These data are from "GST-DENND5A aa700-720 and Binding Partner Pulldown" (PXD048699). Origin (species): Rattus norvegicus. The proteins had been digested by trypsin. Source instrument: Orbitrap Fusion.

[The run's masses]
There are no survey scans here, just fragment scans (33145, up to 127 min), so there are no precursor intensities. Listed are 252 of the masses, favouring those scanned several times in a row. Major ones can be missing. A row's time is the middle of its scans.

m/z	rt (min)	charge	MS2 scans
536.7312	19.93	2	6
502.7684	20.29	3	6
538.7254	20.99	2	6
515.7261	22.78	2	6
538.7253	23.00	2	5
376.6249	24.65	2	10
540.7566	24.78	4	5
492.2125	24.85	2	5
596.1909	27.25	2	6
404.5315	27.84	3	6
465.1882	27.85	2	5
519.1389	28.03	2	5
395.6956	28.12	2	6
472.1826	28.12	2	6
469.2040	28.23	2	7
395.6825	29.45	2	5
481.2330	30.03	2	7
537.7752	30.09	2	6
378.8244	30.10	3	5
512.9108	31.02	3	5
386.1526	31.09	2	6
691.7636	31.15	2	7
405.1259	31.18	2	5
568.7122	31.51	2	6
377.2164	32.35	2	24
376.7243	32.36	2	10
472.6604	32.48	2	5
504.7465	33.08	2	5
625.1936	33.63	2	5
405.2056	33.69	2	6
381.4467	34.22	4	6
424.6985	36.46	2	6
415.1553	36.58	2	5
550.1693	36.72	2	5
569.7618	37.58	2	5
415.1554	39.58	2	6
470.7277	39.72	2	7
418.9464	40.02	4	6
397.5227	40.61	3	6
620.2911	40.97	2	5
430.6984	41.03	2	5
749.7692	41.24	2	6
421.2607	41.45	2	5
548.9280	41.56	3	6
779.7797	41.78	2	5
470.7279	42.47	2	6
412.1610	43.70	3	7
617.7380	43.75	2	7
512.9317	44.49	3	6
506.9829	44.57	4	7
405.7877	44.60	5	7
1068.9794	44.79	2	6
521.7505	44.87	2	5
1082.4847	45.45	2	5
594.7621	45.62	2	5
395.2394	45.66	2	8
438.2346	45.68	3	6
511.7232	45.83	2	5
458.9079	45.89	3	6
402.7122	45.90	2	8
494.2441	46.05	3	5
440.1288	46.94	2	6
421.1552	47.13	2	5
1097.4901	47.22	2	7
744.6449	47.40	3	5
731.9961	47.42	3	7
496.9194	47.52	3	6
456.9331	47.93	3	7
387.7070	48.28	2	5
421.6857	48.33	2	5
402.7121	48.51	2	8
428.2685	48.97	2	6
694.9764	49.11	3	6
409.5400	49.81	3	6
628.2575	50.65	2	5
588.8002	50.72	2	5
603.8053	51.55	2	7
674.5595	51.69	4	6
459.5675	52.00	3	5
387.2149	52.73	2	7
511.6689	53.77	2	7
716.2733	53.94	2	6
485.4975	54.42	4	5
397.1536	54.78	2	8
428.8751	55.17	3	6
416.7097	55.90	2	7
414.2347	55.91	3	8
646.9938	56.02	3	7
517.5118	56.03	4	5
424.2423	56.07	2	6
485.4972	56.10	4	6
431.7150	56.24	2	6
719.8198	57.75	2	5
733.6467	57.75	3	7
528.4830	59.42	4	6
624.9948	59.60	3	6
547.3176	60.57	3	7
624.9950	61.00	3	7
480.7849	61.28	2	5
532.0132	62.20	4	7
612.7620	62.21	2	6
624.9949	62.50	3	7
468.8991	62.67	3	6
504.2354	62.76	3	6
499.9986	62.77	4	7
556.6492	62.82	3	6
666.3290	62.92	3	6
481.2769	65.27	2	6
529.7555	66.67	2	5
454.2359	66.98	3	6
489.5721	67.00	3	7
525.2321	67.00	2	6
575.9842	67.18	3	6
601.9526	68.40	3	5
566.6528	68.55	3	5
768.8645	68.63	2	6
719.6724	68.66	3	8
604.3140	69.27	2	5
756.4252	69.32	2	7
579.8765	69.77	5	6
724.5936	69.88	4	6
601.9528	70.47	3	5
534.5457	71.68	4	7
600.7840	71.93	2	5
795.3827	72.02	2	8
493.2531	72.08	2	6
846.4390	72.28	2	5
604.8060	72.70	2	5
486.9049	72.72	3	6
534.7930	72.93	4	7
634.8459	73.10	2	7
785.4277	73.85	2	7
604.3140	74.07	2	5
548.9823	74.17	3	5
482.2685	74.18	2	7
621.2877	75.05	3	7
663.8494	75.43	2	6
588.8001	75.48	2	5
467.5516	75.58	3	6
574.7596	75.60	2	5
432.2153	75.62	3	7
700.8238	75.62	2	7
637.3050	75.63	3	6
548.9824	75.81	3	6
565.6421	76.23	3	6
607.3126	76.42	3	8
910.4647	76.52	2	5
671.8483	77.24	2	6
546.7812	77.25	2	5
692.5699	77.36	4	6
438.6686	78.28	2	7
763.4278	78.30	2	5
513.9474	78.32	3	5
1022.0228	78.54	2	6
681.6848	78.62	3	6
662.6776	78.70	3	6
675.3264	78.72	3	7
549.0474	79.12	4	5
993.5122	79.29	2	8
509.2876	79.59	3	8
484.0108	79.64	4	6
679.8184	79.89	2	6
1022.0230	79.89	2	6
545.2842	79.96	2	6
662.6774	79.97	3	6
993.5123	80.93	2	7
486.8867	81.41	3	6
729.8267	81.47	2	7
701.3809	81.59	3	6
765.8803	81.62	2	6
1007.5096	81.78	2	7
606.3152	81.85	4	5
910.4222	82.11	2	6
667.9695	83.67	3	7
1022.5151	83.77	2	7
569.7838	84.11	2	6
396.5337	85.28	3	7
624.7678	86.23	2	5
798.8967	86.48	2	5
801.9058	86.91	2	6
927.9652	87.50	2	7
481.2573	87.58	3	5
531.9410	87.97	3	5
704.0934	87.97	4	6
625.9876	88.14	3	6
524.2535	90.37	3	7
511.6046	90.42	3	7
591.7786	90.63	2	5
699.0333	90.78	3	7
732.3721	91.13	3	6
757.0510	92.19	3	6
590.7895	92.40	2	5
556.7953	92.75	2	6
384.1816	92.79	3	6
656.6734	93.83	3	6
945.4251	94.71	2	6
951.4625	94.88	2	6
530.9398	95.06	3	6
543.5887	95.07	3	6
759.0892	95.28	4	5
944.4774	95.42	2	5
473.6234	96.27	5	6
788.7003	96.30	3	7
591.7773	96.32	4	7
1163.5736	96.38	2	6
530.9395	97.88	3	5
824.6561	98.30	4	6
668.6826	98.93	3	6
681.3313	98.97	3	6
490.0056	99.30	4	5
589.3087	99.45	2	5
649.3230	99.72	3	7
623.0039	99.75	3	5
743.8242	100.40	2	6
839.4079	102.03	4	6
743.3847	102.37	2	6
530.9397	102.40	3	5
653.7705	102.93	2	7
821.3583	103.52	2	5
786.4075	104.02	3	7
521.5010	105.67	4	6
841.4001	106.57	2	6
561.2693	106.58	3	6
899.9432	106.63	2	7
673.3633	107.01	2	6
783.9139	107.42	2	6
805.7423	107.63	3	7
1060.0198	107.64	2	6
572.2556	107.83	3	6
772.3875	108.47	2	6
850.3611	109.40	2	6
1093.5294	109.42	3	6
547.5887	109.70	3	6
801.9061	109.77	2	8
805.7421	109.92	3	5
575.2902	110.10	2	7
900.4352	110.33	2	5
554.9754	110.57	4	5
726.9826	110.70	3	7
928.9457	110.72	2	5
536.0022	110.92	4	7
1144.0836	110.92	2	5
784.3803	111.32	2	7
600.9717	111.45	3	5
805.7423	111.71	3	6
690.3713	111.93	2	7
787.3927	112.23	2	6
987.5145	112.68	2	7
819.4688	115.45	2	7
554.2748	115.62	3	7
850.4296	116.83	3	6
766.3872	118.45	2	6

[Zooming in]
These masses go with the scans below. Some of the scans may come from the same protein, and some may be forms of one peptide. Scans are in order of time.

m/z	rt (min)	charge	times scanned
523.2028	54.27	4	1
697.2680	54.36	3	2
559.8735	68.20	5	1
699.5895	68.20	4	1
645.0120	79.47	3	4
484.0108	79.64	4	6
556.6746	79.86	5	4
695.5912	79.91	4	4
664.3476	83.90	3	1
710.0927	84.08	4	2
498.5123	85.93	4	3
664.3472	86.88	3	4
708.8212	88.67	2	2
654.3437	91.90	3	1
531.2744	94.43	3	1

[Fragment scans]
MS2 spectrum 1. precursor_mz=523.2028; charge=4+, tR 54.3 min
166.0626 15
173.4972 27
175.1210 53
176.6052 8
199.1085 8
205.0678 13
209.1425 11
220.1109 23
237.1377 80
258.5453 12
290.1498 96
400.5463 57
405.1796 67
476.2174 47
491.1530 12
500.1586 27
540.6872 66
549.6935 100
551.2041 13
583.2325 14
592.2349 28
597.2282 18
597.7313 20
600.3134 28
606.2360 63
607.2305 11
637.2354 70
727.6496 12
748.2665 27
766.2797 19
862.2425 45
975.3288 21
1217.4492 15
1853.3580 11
Interpretation: VHTEC[Carboxymethyl]C[Carboxymethyl]HGDLLEC[Carboxymethyl]ADDR [0.99]
Matched peaks: 549.6935 = b_9++; 290.1498 = y_2; 237.1377 = b_2; 637.2354 = y_5; 405.1796 = y_3; 540.6872 = b_9-H2O++; 606.2360 = b_10++; 175.1210 = y_1; 476.2174 = y_4; 748.2665 = y_6-H2O; 597.7313 = b_10-H2O++ iso1; 766.2797 = y_6; 597.2282 = b_10-H2O++; 209.1425 = a_2

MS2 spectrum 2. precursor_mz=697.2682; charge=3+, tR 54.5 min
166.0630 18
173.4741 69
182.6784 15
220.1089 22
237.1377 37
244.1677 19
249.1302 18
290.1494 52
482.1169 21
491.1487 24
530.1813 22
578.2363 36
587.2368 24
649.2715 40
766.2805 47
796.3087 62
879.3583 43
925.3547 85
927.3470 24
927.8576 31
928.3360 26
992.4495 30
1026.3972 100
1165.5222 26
Same neutral mass as scan 1, in a different charge state and at about the same time. Shared peaks include that scan's b_2, y_2 and y_6.
Interpretation: VHTEC[Carboxymethyl]C[Carboxymethyl]HGDLLEC[Carboxymethyl]ADDR [0.90]
Matched peaks: 290.1494 = y_2; 766.2805 = y_6; 879.3583 = y_7; 237.1377 = b_2; 992.4495 = y_8; 927.3470 = y_15++

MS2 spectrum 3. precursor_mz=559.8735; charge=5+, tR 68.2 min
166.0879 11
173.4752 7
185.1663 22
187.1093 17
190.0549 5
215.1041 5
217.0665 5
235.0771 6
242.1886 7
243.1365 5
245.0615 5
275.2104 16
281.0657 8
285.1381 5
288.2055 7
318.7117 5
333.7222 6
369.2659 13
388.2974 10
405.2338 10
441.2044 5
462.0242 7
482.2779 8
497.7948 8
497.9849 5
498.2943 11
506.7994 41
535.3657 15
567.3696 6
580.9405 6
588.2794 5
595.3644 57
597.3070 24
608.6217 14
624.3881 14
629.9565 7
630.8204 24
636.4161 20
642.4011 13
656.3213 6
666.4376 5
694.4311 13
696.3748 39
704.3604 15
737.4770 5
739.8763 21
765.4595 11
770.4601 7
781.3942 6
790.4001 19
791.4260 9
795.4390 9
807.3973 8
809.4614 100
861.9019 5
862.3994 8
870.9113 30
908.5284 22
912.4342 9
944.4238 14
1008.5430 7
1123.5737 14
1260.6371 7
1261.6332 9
Interpretation: LVRPEVDVM[Oxidation]C[Carboxymethyl]TAFHDNEETFLKK [0.99]
Matched peaks: 809.4614 = b_7; 595.3644 = b_5; 870.9113 = y_14++; 630.8204 = y_10++; 908.5284 = b_8; 185.1663 = a_2; 739.8763 = y_12++; 636.4161 = y_5; 790.4001 = y_13++; 187.1093 = VD-CO internal; 275.2104 = y_2; 535.3657 = y_4; 704.3604 = y_11++; 1123.5737 = y_9; 944.4238 = y_15++; 694.4311 = b_6; 369.2659 = b_3; 765.4595 = y_6; 388.2974 = y_3; 405.2338 = b_7++; 1261.6332 = y_10 iso1; 912.4342 = y_15-CH4SO++; 862.3994 = y_14-NH3++; 482.2779 = VRPE internal; 1008.5430 = y_8; 242.1886 = LK internal; 629.9565 = y_15+++; 1260.6371 = y_10; 567.3696 = a_5; 781.3942 = y_13-H2O++; 580.9405 = y_14+++; 318.7117 = y_5++; 215.1041 = VD internal; 861.9019 = y_14-H2O++; 285.1381 = FH internal; 441.2044 = PEVD internal; 666.4376 = a_6

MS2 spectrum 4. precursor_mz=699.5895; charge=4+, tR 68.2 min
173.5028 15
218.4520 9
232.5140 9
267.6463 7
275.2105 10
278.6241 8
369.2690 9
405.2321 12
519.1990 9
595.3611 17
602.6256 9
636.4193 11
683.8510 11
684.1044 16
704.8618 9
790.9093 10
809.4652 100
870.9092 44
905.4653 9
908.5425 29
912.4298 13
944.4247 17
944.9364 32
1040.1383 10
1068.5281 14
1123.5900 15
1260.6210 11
The same neutral mass as scan 3, at another charge and at about the same time. The peaks in common include scan 3's b_7++, b_8, y_2, y_5, y_9, y_10, y_14++ and y_15++.
Interpretation: LVRPEVDVM[Oxidation]C[Carboxymethyl]TAFHDNEETFLKK [0.90]
Matched peaks: 809.4652 = b_7; 870.9092 = y_14++; 908.5425 = b_8; 944.4247 = y_15++; 595.3611 = b_5; 1123.5900 = y_9; 912.4298 = y_15-CH4SO++; 405.2321 = b_7++; 636.4193 = y_5; 1260.6210 = y_10; 275.2105 = y_2; 369.2690 = b_3

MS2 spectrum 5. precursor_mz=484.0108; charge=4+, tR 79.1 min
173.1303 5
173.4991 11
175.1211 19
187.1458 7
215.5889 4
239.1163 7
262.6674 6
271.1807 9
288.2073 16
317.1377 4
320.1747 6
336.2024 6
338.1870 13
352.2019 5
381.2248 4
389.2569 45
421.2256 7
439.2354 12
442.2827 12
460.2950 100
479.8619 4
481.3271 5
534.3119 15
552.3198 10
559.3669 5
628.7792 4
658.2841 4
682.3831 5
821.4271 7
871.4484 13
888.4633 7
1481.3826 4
Interpretation: SLHTLFGDKLC[Carboxymethyl]TVATLR [0.99]
Matched peaks: 460.2950 = y_4; 389.2569 = y_3; 175.1211 = y_1; 288.2073 = y_2; 534.3119 = b_5-H2O; 871.4484 = b_16-NH3++; 338.1870 = b_3; 442.2827 = y_4-H2O; 439.2354 = b_4; 552.3198 = b_5; 271.1807 = y_2-NH3; 239.1163 = HT internal; 421.2256 = b_4-H2O; 821.4271 = y_7; 320.1747 = b_3-H2O; 173.1303 = a_2; 559.3669 = y_5; 352.2019 = LHT internal

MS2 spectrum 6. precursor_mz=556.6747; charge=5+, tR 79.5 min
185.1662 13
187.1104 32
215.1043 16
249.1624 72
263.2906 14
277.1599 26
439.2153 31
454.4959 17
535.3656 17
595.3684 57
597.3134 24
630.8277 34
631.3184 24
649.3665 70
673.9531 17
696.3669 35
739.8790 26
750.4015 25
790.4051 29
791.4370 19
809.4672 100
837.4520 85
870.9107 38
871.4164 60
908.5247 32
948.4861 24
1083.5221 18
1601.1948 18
Relative to scan 4, this peptide measures about 15.99 Da lighter. Recurring here: that scan's b_5, b_7, b_8 and y_14++.
Interpretation: LVRPEVDVMC[Carboxymethyl]TAFHDNEETFLKK [0.90]
Matched peaks: 809.4672 = b_7; 871.4164 = y_14++ iso1; 595.3684 = b_5; 870.9107 = y_14++; 630.8277 = y_10++; 908.5247 = b_8; 790.4051 = y_13++; 739.8790 = y_12++; 791.4370 = b_7-H2O; 535.3656 = y_4; 185.1662 = a_2

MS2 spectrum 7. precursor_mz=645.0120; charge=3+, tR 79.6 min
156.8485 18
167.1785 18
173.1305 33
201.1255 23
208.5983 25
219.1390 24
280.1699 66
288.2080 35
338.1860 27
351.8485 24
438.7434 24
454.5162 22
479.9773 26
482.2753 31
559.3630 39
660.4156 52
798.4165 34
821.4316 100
The same neutral mass as scan 5, at another charge and at about the same time. Recurring here: scan 5's b_3, y_2, y_5 and y_7.
Interpretation: SLHTLFGDKLC[Carboxymethyl]TVATLR [0.90]
Matched peaks: 821.4316 = y_7; 660.4156 = y_6; 559.3630 = y_5; 288.2080 = y_2; 173.1305 = a_2; 338.1860 = b_3; 201.1255 = b_2

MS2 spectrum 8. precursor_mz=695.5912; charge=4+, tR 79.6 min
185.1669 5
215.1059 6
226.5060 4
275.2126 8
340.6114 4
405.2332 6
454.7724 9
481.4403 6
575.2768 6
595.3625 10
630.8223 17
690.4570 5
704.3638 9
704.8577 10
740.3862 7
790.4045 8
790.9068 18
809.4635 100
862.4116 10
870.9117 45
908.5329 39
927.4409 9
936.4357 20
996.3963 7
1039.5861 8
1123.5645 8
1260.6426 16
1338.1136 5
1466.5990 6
Same neutral mass as scan 6, in a different charge state and at about the same time. The peaks in common include scan 6's b_5, b_7, b_8, y_10++, y_13++ and y_14++.
Interpretation: LVRPEVDVMC[Carboxymethyl]TAFHDNEETFLKK [0.90]
Matched peaks: 809.4635 = b_7; 870.9117 = y_14++; 908.5329 = b_8; 936.4357 = y_15++; 630.8223 = y_10++; 1260.6426 = y_10; 595.3625 = b_5; 862.4116 = y_14-NH3++; 704.3638 = y_11++; 927.4409 = y_15-H2O++; 454.7724 = b_8++; 1123.5645 = y_9; 790.4045 = y_13++; 275.2126 = y_2; 1039.5861 = b_9; 405.2332 = b_7++; 215.1059 = VD internal; 185.1669 = a_2

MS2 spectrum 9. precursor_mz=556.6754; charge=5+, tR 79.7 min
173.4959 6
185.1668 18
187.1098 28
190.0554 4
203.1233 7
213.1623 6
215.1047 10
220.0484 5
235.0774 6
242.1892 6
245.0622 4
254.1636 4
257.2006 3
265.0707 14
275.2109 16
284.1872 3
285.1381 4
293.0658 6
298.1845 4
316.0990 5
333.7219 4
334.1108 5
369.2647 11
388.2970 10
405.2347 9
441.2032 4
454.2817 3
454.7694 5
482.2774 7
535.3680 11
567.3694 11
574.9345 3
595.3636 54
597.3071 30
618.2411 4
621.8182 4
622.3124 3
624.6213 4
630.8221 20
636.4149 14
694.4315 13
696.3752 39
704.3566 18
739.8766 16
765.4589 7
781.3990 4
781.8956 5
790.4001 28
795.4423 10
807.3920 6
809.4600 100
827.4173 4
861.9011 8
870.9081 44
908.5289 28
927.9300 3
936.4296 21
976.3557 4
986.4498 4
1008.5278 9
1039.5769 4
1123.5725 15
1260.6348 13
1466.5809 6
The same precursor as scan 6 and at about the same time. The peaks in common include scan 6's b_5, b_7, b_8, y_4, y_10++, y_12++, y_13++ and y_14++.
Interpretation: LVRPEVDVMC[Carboxymethyl]TAFHDNEETFLKK [0.99]
Matched peaks: 809.4600 = b_7; 595.3636 = b_5; 870.9081 = y_14++; 908.5289 = b_8; 790.4001 = y_13++; 187.1098 = VD-CO internal; 936.4296 = y_15++; 630.8221 = y_10++; 704.3566 = y_11++; 185.1668 = a_2; 739.8766 = y_12++; 275.2109 = y_2; 1123.5725 = y_9; 636.4149 = y_5; 265.0707 = MC[Carboxymethyl]-CO internal; 694.4315 = b_6; 1260.6348 = y_10; 535.3680 = y_4; 369.2647 = b_3; 567.3694 = a_5; 388.2970 = y_3; 215.1047 = VD internal; 405.2347 = b_7++; 861.9011 = y_14-H2O++; 765.4589 = y_6; 482.2774 = VRPE internal; 242.1892 = LK internal; 213.1623 = b_2; 293.0658 = MC[Carboxymethyl] internal; 454.7694 = b_8++; 316.0990 = C[Carboxymethyl]TA-H2O internal; 334.1108 = C[Carboxymethyl]TA internal; 781.8956 = y_13-H2O++ iso1; 441.2032 = PEVD internal; 624.6213 = y_15+++; 298.1845 = b_5++; 781.3990 = y_13-H2O++; 254.1636 = RP internal; 1039.5769 = b_9; 621.8182 = y_10-H2O++; 285.1381 = FH internal; 622.3124 = y_10-NH3++; 257.2006 = y_2-H2O

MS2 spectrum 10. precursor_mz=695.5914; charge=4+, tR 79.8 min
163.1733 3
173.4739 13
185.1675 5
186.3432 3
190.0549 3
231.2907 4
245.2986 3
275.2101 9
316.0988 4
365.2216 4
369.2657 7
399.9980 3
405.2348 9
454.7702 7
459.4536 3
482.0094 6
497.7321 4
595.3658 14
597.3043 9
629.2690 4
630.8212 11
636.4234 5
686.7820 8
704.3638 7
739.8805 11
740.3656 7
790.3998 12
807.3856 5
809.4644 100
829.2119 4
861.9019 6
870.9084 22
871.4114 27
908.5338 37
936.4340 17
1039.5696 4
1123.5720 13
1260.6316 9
Same neutral mass as scan 6, in a different charge state and at about the same time. The peaks in common include that scan's b_5, b_7, b_8, y_10++, y_12++, y_13++ and y_14++.
Interpretation: LVRPEVDVMC[Carboxymethyl]TAFHDNEETFLKK [0.90]
Matched peaks: 809.4644 = b_7; 908.5338 = b_8; 871.4114 = y_14++ iso1; 870.9084 = y_14++; 936.4340 = y_15++; 595.3658 = b_5; 1123.5720 = y_9; 790.3998 = y_13++; 630.8212 = y_10++; 739.8805 = y_12++; 275.2101 = y_2; 405.2348 = b_7++; 1260.6316 = y_10; 704.3638 = y_11++; 454.7702 = b_8++; 369.2657 = b_3; 861.9019 = y_14-H2O++; 636.4234 = y_5; 185.1675 = a_2; 1039.5696 = b_9

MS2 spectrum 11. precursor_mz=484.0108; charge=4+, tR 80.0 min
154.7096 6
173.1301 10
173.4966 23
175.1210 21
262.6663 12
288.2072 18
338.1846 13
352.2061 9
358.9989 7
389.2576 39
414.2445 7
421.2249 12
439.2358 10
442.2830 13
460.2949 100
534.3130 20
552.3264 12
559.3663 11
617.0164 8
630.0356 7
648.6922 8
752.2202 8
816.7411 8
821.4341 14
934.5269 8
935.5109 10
The same precursor as scan 5. Recurring here: that scan's b_4, b_5, y_1, y_2, y_3, y_4, y_5 and y_7.
Interpretation: SLHTLFGDKLC[Carboxymethyl]TVATLR [0.99]
Matched peaks: 460.2949 = y_4; 389.2576 = y_3; 175.1210 = y_1; 534.3130 = b_5-H2O; 288.2072 = y_2; 821.4341 = y_7; 338.1846 = b_3; 442.2830 = y_4-H2O; 552.3264 = b_5; 421.2249 = b_4-H2O; 559.3663 = y_5; 173.1301 = a_2; 439.2358 = b_4; 352.2061 = LHT internal; 934.5269 = y_8

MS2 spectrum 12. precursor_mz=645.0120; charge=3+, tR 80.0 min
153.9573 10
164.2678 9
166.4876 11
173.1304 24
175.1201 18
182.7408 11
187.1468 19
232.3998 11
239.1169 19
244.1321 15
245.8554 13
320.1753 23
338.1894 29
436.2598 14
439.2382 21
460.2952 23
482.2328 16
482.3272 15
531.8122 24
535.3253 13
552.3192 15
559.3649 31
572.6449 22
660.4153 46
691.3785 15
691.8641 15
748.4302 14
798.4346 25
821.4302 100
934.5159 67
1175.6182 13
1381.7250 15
Same precursor as scan 7 and at about the same time. Shared peaks include scan 7's b_3, y_5, y_6 and y_7.
Interpretation: SLHTLFGDKLC[Carboxymethyl]TVATLR [0.99]
Matched peaks: 821.4302 = y_7; 934.5159 = y_8; 660.4153 = y_6; 559.3649 = y_5; 338.1894 = b_3; 798.4346 = y_14++; 531.8122 = y_9++; 173.1304 = a_2; 320.1753 = b_3-H2O; 460.2952 = y_4; 439.2382 = b_4; 239.1169 = HT internal; 175.1201 = y_1; 244.1321 = DK internal; 691.3785 = y_12++; 1381.7250 = y_12; 552.3192 = b_5

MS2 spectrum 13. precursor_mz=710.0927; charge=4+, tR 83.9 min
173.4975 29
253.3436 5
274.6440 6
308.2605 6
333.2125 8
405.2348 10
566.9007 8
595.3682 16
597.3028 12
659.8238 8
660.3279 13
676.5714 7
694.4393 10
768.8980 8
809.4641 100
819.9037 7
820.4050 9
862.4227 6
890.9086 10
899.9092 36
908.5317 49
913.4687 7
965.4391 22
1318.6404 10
Interpretation: LVRPEVDVMC[Carboxymethyl]TAFHDNEETFLK[Carboxymethyl]K [0.35]
Matched peaks: 809.4641 = b_7; 908.5317 = b_8; 899.9092 = y_14++; 965.4391 = y_15++; 595.3682 = b_5; 660.3279 = y_10++ iso1; 694.4393 = b_6; 1318.6404 = y_10; 890.9086 = y_14-H2O++; 405.2348 = b_7++; 820.4050 = b_14-NH3++; 659.8238 = y_10++; 333.2125 = y_2; 819.9037 = b_14-H2O++

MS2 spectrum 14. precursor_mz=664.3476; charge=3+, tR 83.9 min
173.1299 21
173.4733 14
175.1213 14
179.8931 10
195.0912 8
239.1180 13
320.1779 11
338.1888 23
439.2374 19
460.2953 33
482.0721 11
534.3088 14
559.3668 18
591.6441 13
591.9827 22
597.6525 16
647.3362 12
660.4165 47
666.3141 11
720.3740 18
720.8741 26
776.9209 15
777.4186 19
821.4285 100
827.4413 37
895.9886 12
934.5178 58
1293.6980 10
Against scan 7, the neutral mass is about 58.01 Da heavier. Recurring here: scan 7's b_3, y_5, y_6 and y_7.
Interpretation: SLHTLFGDK[Carboxymethyl]LC[Carboxymethyl]TVATLR [0.70]
Matched peaks: 821.4285 = y_7; 934.5178 = y_8; 660.4165 = y_6; 827.4413 = y_14++; 460.2953 = y_4; 720.8741 = y_12++ iso1; 338.1888 = b_3; 173.1299 = a_2; 777.4186 = y_13++ iso1; 439.2374 = b_4; 559.3668 = y_5; 720.3740 = y_12++; 597.6525 = y_15+++; 776.9209 = y_13++; 175.1213 = y_1; 534.3088 = b_5-H2O; 239.1180 = HT internal; 895.9886 = y_15++; 320.1779 = b_3-H2O

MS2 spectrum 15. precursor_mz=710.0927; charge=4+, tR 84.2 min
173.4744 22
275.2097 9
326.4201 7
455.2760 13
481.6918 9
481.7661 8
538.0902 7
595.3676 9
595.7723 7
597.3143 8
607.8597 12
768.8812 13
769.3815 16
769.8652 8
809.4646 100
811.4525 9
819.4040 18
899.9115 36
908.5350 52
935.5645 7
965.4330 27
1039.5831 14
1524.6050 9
Interpretation: no peptide assigned

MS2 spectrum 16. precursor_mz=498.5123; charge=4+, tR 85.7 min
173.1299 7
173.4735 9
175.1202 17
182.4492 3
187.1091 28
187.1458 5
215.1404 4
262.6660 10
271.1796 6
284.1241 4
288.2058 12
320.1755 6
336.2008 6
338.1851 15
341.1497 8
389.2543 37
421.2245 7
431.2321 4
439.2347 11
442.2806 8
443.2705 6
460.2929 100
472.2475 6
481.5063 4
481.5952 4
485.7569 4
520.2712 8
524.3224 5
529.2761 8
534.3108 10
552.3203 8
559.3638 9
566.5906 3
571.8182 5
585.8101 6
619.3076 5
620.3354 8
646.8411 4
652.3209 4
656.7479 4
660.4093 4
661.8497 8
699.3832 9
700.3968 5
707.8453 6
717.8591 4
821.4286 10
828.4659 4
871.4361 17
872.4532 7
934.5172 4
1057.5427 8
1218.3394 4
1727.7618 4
Compared with scan 7, this peptide measures about 58.01 Da heavier. Shared peaks include that scan's b_3, y_2, y_5, y_6 and y_7.
Interpretation: SLHTLFGDK[Carboxymethyl]LC[Carboxymethyl]TVATLR [0.75]
Matched peaks: 460.2929 = y_4; 389.2543 = y_3; 871.4361 = b_8; 175.1202 = y_1; 338.1851 = b_3; 288.2058 = y_2; 439.2347 = b_4; 821.4286 = y_7; 534.3108 = b_5-H2O; 559.3638 = y_5; 699.3832 = b_6; 552.3203 = b_5; 442.2806 = y_4-H2O; 1057.5427 = b_9; 520.2712 = b_9-H2O++; 529.2761 = b_9++; 421.2245 = b_4-H2O; 173.1299 = a_2; 271.1796 = y_2-NH3; 320.1755 = b_3-H2O; 472.2475 = GDK[Carboxymethyl]L internal; 585.8101 = b_10++; 707.8453 = b_12-H2O++; 443.2705 = y_4-NH3; 187.1458 = TL-CO internal; 524.3224 = a_5; 646.8411 = y_11++; 215.1404 = TL internal; 934.5172 = y_8; 660.4093 = y_6

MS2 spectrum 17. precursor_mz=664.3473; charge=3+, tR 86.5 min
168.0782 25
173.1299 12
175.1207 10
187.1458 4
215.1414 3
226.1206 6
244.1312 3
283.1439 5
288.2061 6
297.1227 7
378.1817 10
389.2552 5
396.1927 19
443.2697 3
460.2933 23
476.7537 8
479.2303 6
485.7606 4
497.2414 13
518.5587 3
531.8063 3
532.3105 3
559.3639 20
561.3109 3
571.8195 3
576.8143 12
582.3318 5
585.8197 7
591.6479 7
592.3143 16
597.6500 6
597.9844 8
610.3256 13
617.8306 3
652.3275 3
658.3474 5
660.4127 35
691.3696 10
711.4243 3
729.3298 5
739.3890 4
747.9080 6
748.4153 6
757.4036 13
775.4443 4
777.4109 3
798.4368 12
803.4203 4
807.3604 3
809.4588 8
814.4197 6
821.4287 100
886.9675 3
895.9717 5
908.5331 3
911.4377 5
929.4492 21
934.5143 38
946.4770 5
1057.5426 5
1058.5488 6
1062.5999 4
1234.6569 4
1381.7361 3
Interpretation: none found

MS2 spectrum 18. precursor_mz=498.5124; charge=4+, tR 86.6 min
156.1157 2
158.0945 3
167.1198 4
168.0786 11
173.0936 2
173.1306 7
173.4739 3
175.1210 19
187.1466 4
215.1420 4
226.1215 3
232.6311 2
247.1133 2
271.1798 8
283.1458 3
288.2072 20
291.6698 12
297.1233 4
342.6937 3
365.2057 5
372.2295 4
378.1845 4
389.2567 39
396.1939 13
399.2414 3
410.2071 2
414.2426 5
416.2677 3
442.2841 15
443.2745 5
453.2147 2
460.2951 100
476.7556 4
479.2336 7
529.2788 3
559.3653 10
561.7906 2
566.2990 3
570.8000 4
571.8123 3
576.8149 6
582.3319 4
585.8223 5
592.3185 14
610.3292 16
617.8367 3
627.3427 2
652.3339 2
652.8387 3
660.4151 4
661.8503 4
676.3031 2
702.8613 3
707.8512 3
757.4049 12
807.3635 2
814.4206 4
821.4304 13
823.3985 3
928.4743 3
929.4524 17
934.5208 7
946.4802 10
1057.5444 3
Interpretation: none found

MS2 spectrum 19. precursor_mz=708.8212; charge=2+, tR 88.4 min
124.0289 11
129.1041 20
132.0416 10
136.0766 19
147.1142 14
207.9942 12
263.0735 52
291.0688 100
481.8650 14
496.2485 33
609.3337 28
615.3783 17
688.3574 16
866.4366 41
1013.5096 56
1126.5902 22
Interpretation: C[Carboxymethyl]ELFEQLGEYK [0.99]
Matched peaks: 291.0688 = b_2; 1013.5096 = y_8; 263.0735 = a_2; 866.4366 = y_7; 496.2485 = y_4; 609.3337 = y_5; 1126.5902 = y_9; 129.1041 = y_1-H2O; 136.0766 = Imm-Y; 147.1142 = y_1

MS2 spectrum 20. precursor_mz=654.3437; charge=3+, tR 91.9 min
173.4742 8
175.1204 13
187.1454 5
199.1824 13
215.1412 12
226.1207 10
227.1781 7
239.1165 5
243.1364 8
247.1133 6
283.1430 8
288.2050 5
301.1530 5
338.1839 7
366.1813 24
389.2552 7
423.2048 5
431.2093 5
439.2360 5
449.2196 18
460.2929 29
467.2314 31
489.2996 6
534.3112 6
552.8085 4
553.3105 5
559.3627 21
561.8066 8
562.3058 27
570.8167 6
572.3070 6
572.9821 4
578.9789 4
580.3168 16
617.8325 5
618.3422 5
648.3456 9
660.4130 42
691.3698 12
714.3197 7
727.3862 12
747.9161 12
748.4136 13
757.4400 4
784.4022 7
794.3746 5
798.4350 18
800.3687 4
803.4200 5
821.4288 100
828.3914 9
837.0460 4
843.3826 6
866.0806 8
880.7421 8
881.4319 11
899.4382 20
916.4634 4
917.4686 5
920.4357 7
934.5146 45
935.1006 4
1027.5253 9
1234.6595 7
Compared with scan 7, the neutral mass is about 28.00 Da heavier. Recurring here: that scan's y_2, y_5, y_6 and y_7. Moved by the same mass: scan 7's b_3 to 366.1813.
Interpretation: [Formyl]-SLHTLFGDKLC[Carboxymethyl]TVATLR [0.80] or S[Formyl]LHTLFGDKLC[Carboxymethyl]TVATLR [0.10]
These differ only in where the modification sits.
Matched peaks (first sequence): 821.4288 = y_7; 934.5146 = y_8; 660.4130 = y_6; 467.2314 = b_4; 460.2929 = y_4; 562.3058 = b_5-H2O; 366.1813 = b_3; 559.3627 = y_5; 899.4382 = b_8; 449.2196 = b_4-H2O; 798.4350 = y_14++; 580.3168 = b_5; 175.1204 = y_1; 748.4136 = y_13++ iso1; 215.1412 = TL internal; 747.9161 = y_13++; 727.3862 = b_6; 691.3698 = y_12++; 881.4319 = b_8-H2O; 648.3456 = parent-H2O+++; 1027.5253 = b_9; 561.8066 = b_10-H2O++; 1234.6595 = y_11; 338.1839 = a_3; 389.2552 = y_3; 784.4022 = b_7; 570.8167 = b_10++; 187.1454 = TL-CO internal; 617.8325 = y_11++; 803.4200 = y_7-H2O; 439.2360 = a_4; 239.1165 = HT internal; 288.2050 = y_2; 301.1530 = GDK internal

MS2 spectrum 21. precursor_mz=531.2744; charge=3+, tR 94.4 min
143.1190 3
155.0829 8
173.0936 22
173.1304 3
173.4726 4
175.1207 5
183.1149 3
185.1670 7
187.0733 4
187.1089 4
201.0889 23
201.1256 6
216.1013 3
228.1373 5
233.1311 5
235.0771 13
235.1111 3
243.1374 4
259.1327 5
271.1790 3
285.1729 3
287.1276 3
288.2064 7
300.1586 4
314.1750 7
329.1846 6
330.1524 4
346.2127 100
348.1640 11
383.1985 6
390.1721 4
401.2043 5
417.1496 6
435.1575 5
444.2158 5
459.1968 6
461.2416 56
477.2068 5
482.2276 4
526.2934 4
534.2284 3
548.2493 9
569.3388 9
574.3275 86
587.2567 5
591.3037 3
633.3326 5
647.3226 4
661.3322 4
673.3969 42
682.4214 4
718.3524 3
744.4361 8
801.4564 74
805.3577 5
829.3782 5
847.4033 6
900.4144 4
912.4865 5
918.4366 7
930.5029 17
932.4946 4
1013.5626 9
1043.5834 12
Interpretation: unassigned

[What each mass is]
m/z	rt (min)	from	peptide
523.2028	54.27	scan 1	VHTEC[Carboxymethyl]C[Carboxymethyl]HGDLLEC[Carboxymethyl]ADDR
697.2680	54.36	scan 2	VHTEC[Carboxymethyl]C[Carboxymethyl]HGDLLEC[Carboxymethyl]ADDR
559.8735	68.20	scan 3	LVRPEVDVM[Oxidation]C[Carboxymethyl]TAFHDNEETFLKK
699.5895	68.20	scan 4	LVRPEVDVM[Oxidation]C[Carboxymethyl]TAFHDNEETFLKK
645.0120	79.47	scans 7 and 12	SLHTLFGDKLC[Carboxymethyl]TVATLR
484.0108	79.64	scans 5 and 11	SLHTLFGDKLC[Carboxymethyl]TVATLR
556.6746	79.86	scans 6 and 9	LVRPEVDVMC[Carboxymethyl]TAFHDNEETFLKK
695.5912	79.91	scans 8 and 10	LVRPEVDVMC[Carboxymethyl]TAFHDNEETFLKK
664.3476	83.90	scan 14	SLHTLFGDK[Carboxymethyl]LC[Carboxymethyl]TVATLR (uncertain)
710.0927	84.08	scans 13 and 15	LVRPEVDVMC[Carboxymethyl]TAFHDNEETFLK[Carboxymethyl]K (only a guess)
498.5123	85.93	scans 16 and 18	SLHTLFGDK[Carboxymethyl]LC[Carboxymethyl]TVATLR (uncertain)
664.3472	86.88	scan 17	unknown
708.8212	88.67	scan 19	C[Carboxymethyl]ELFEQLGEYK
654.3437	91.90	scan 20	[Formyl]-SLHTLFGDKLC[Carboxymethyl]TVATLR (site uncertain)
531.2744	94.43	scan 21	unknown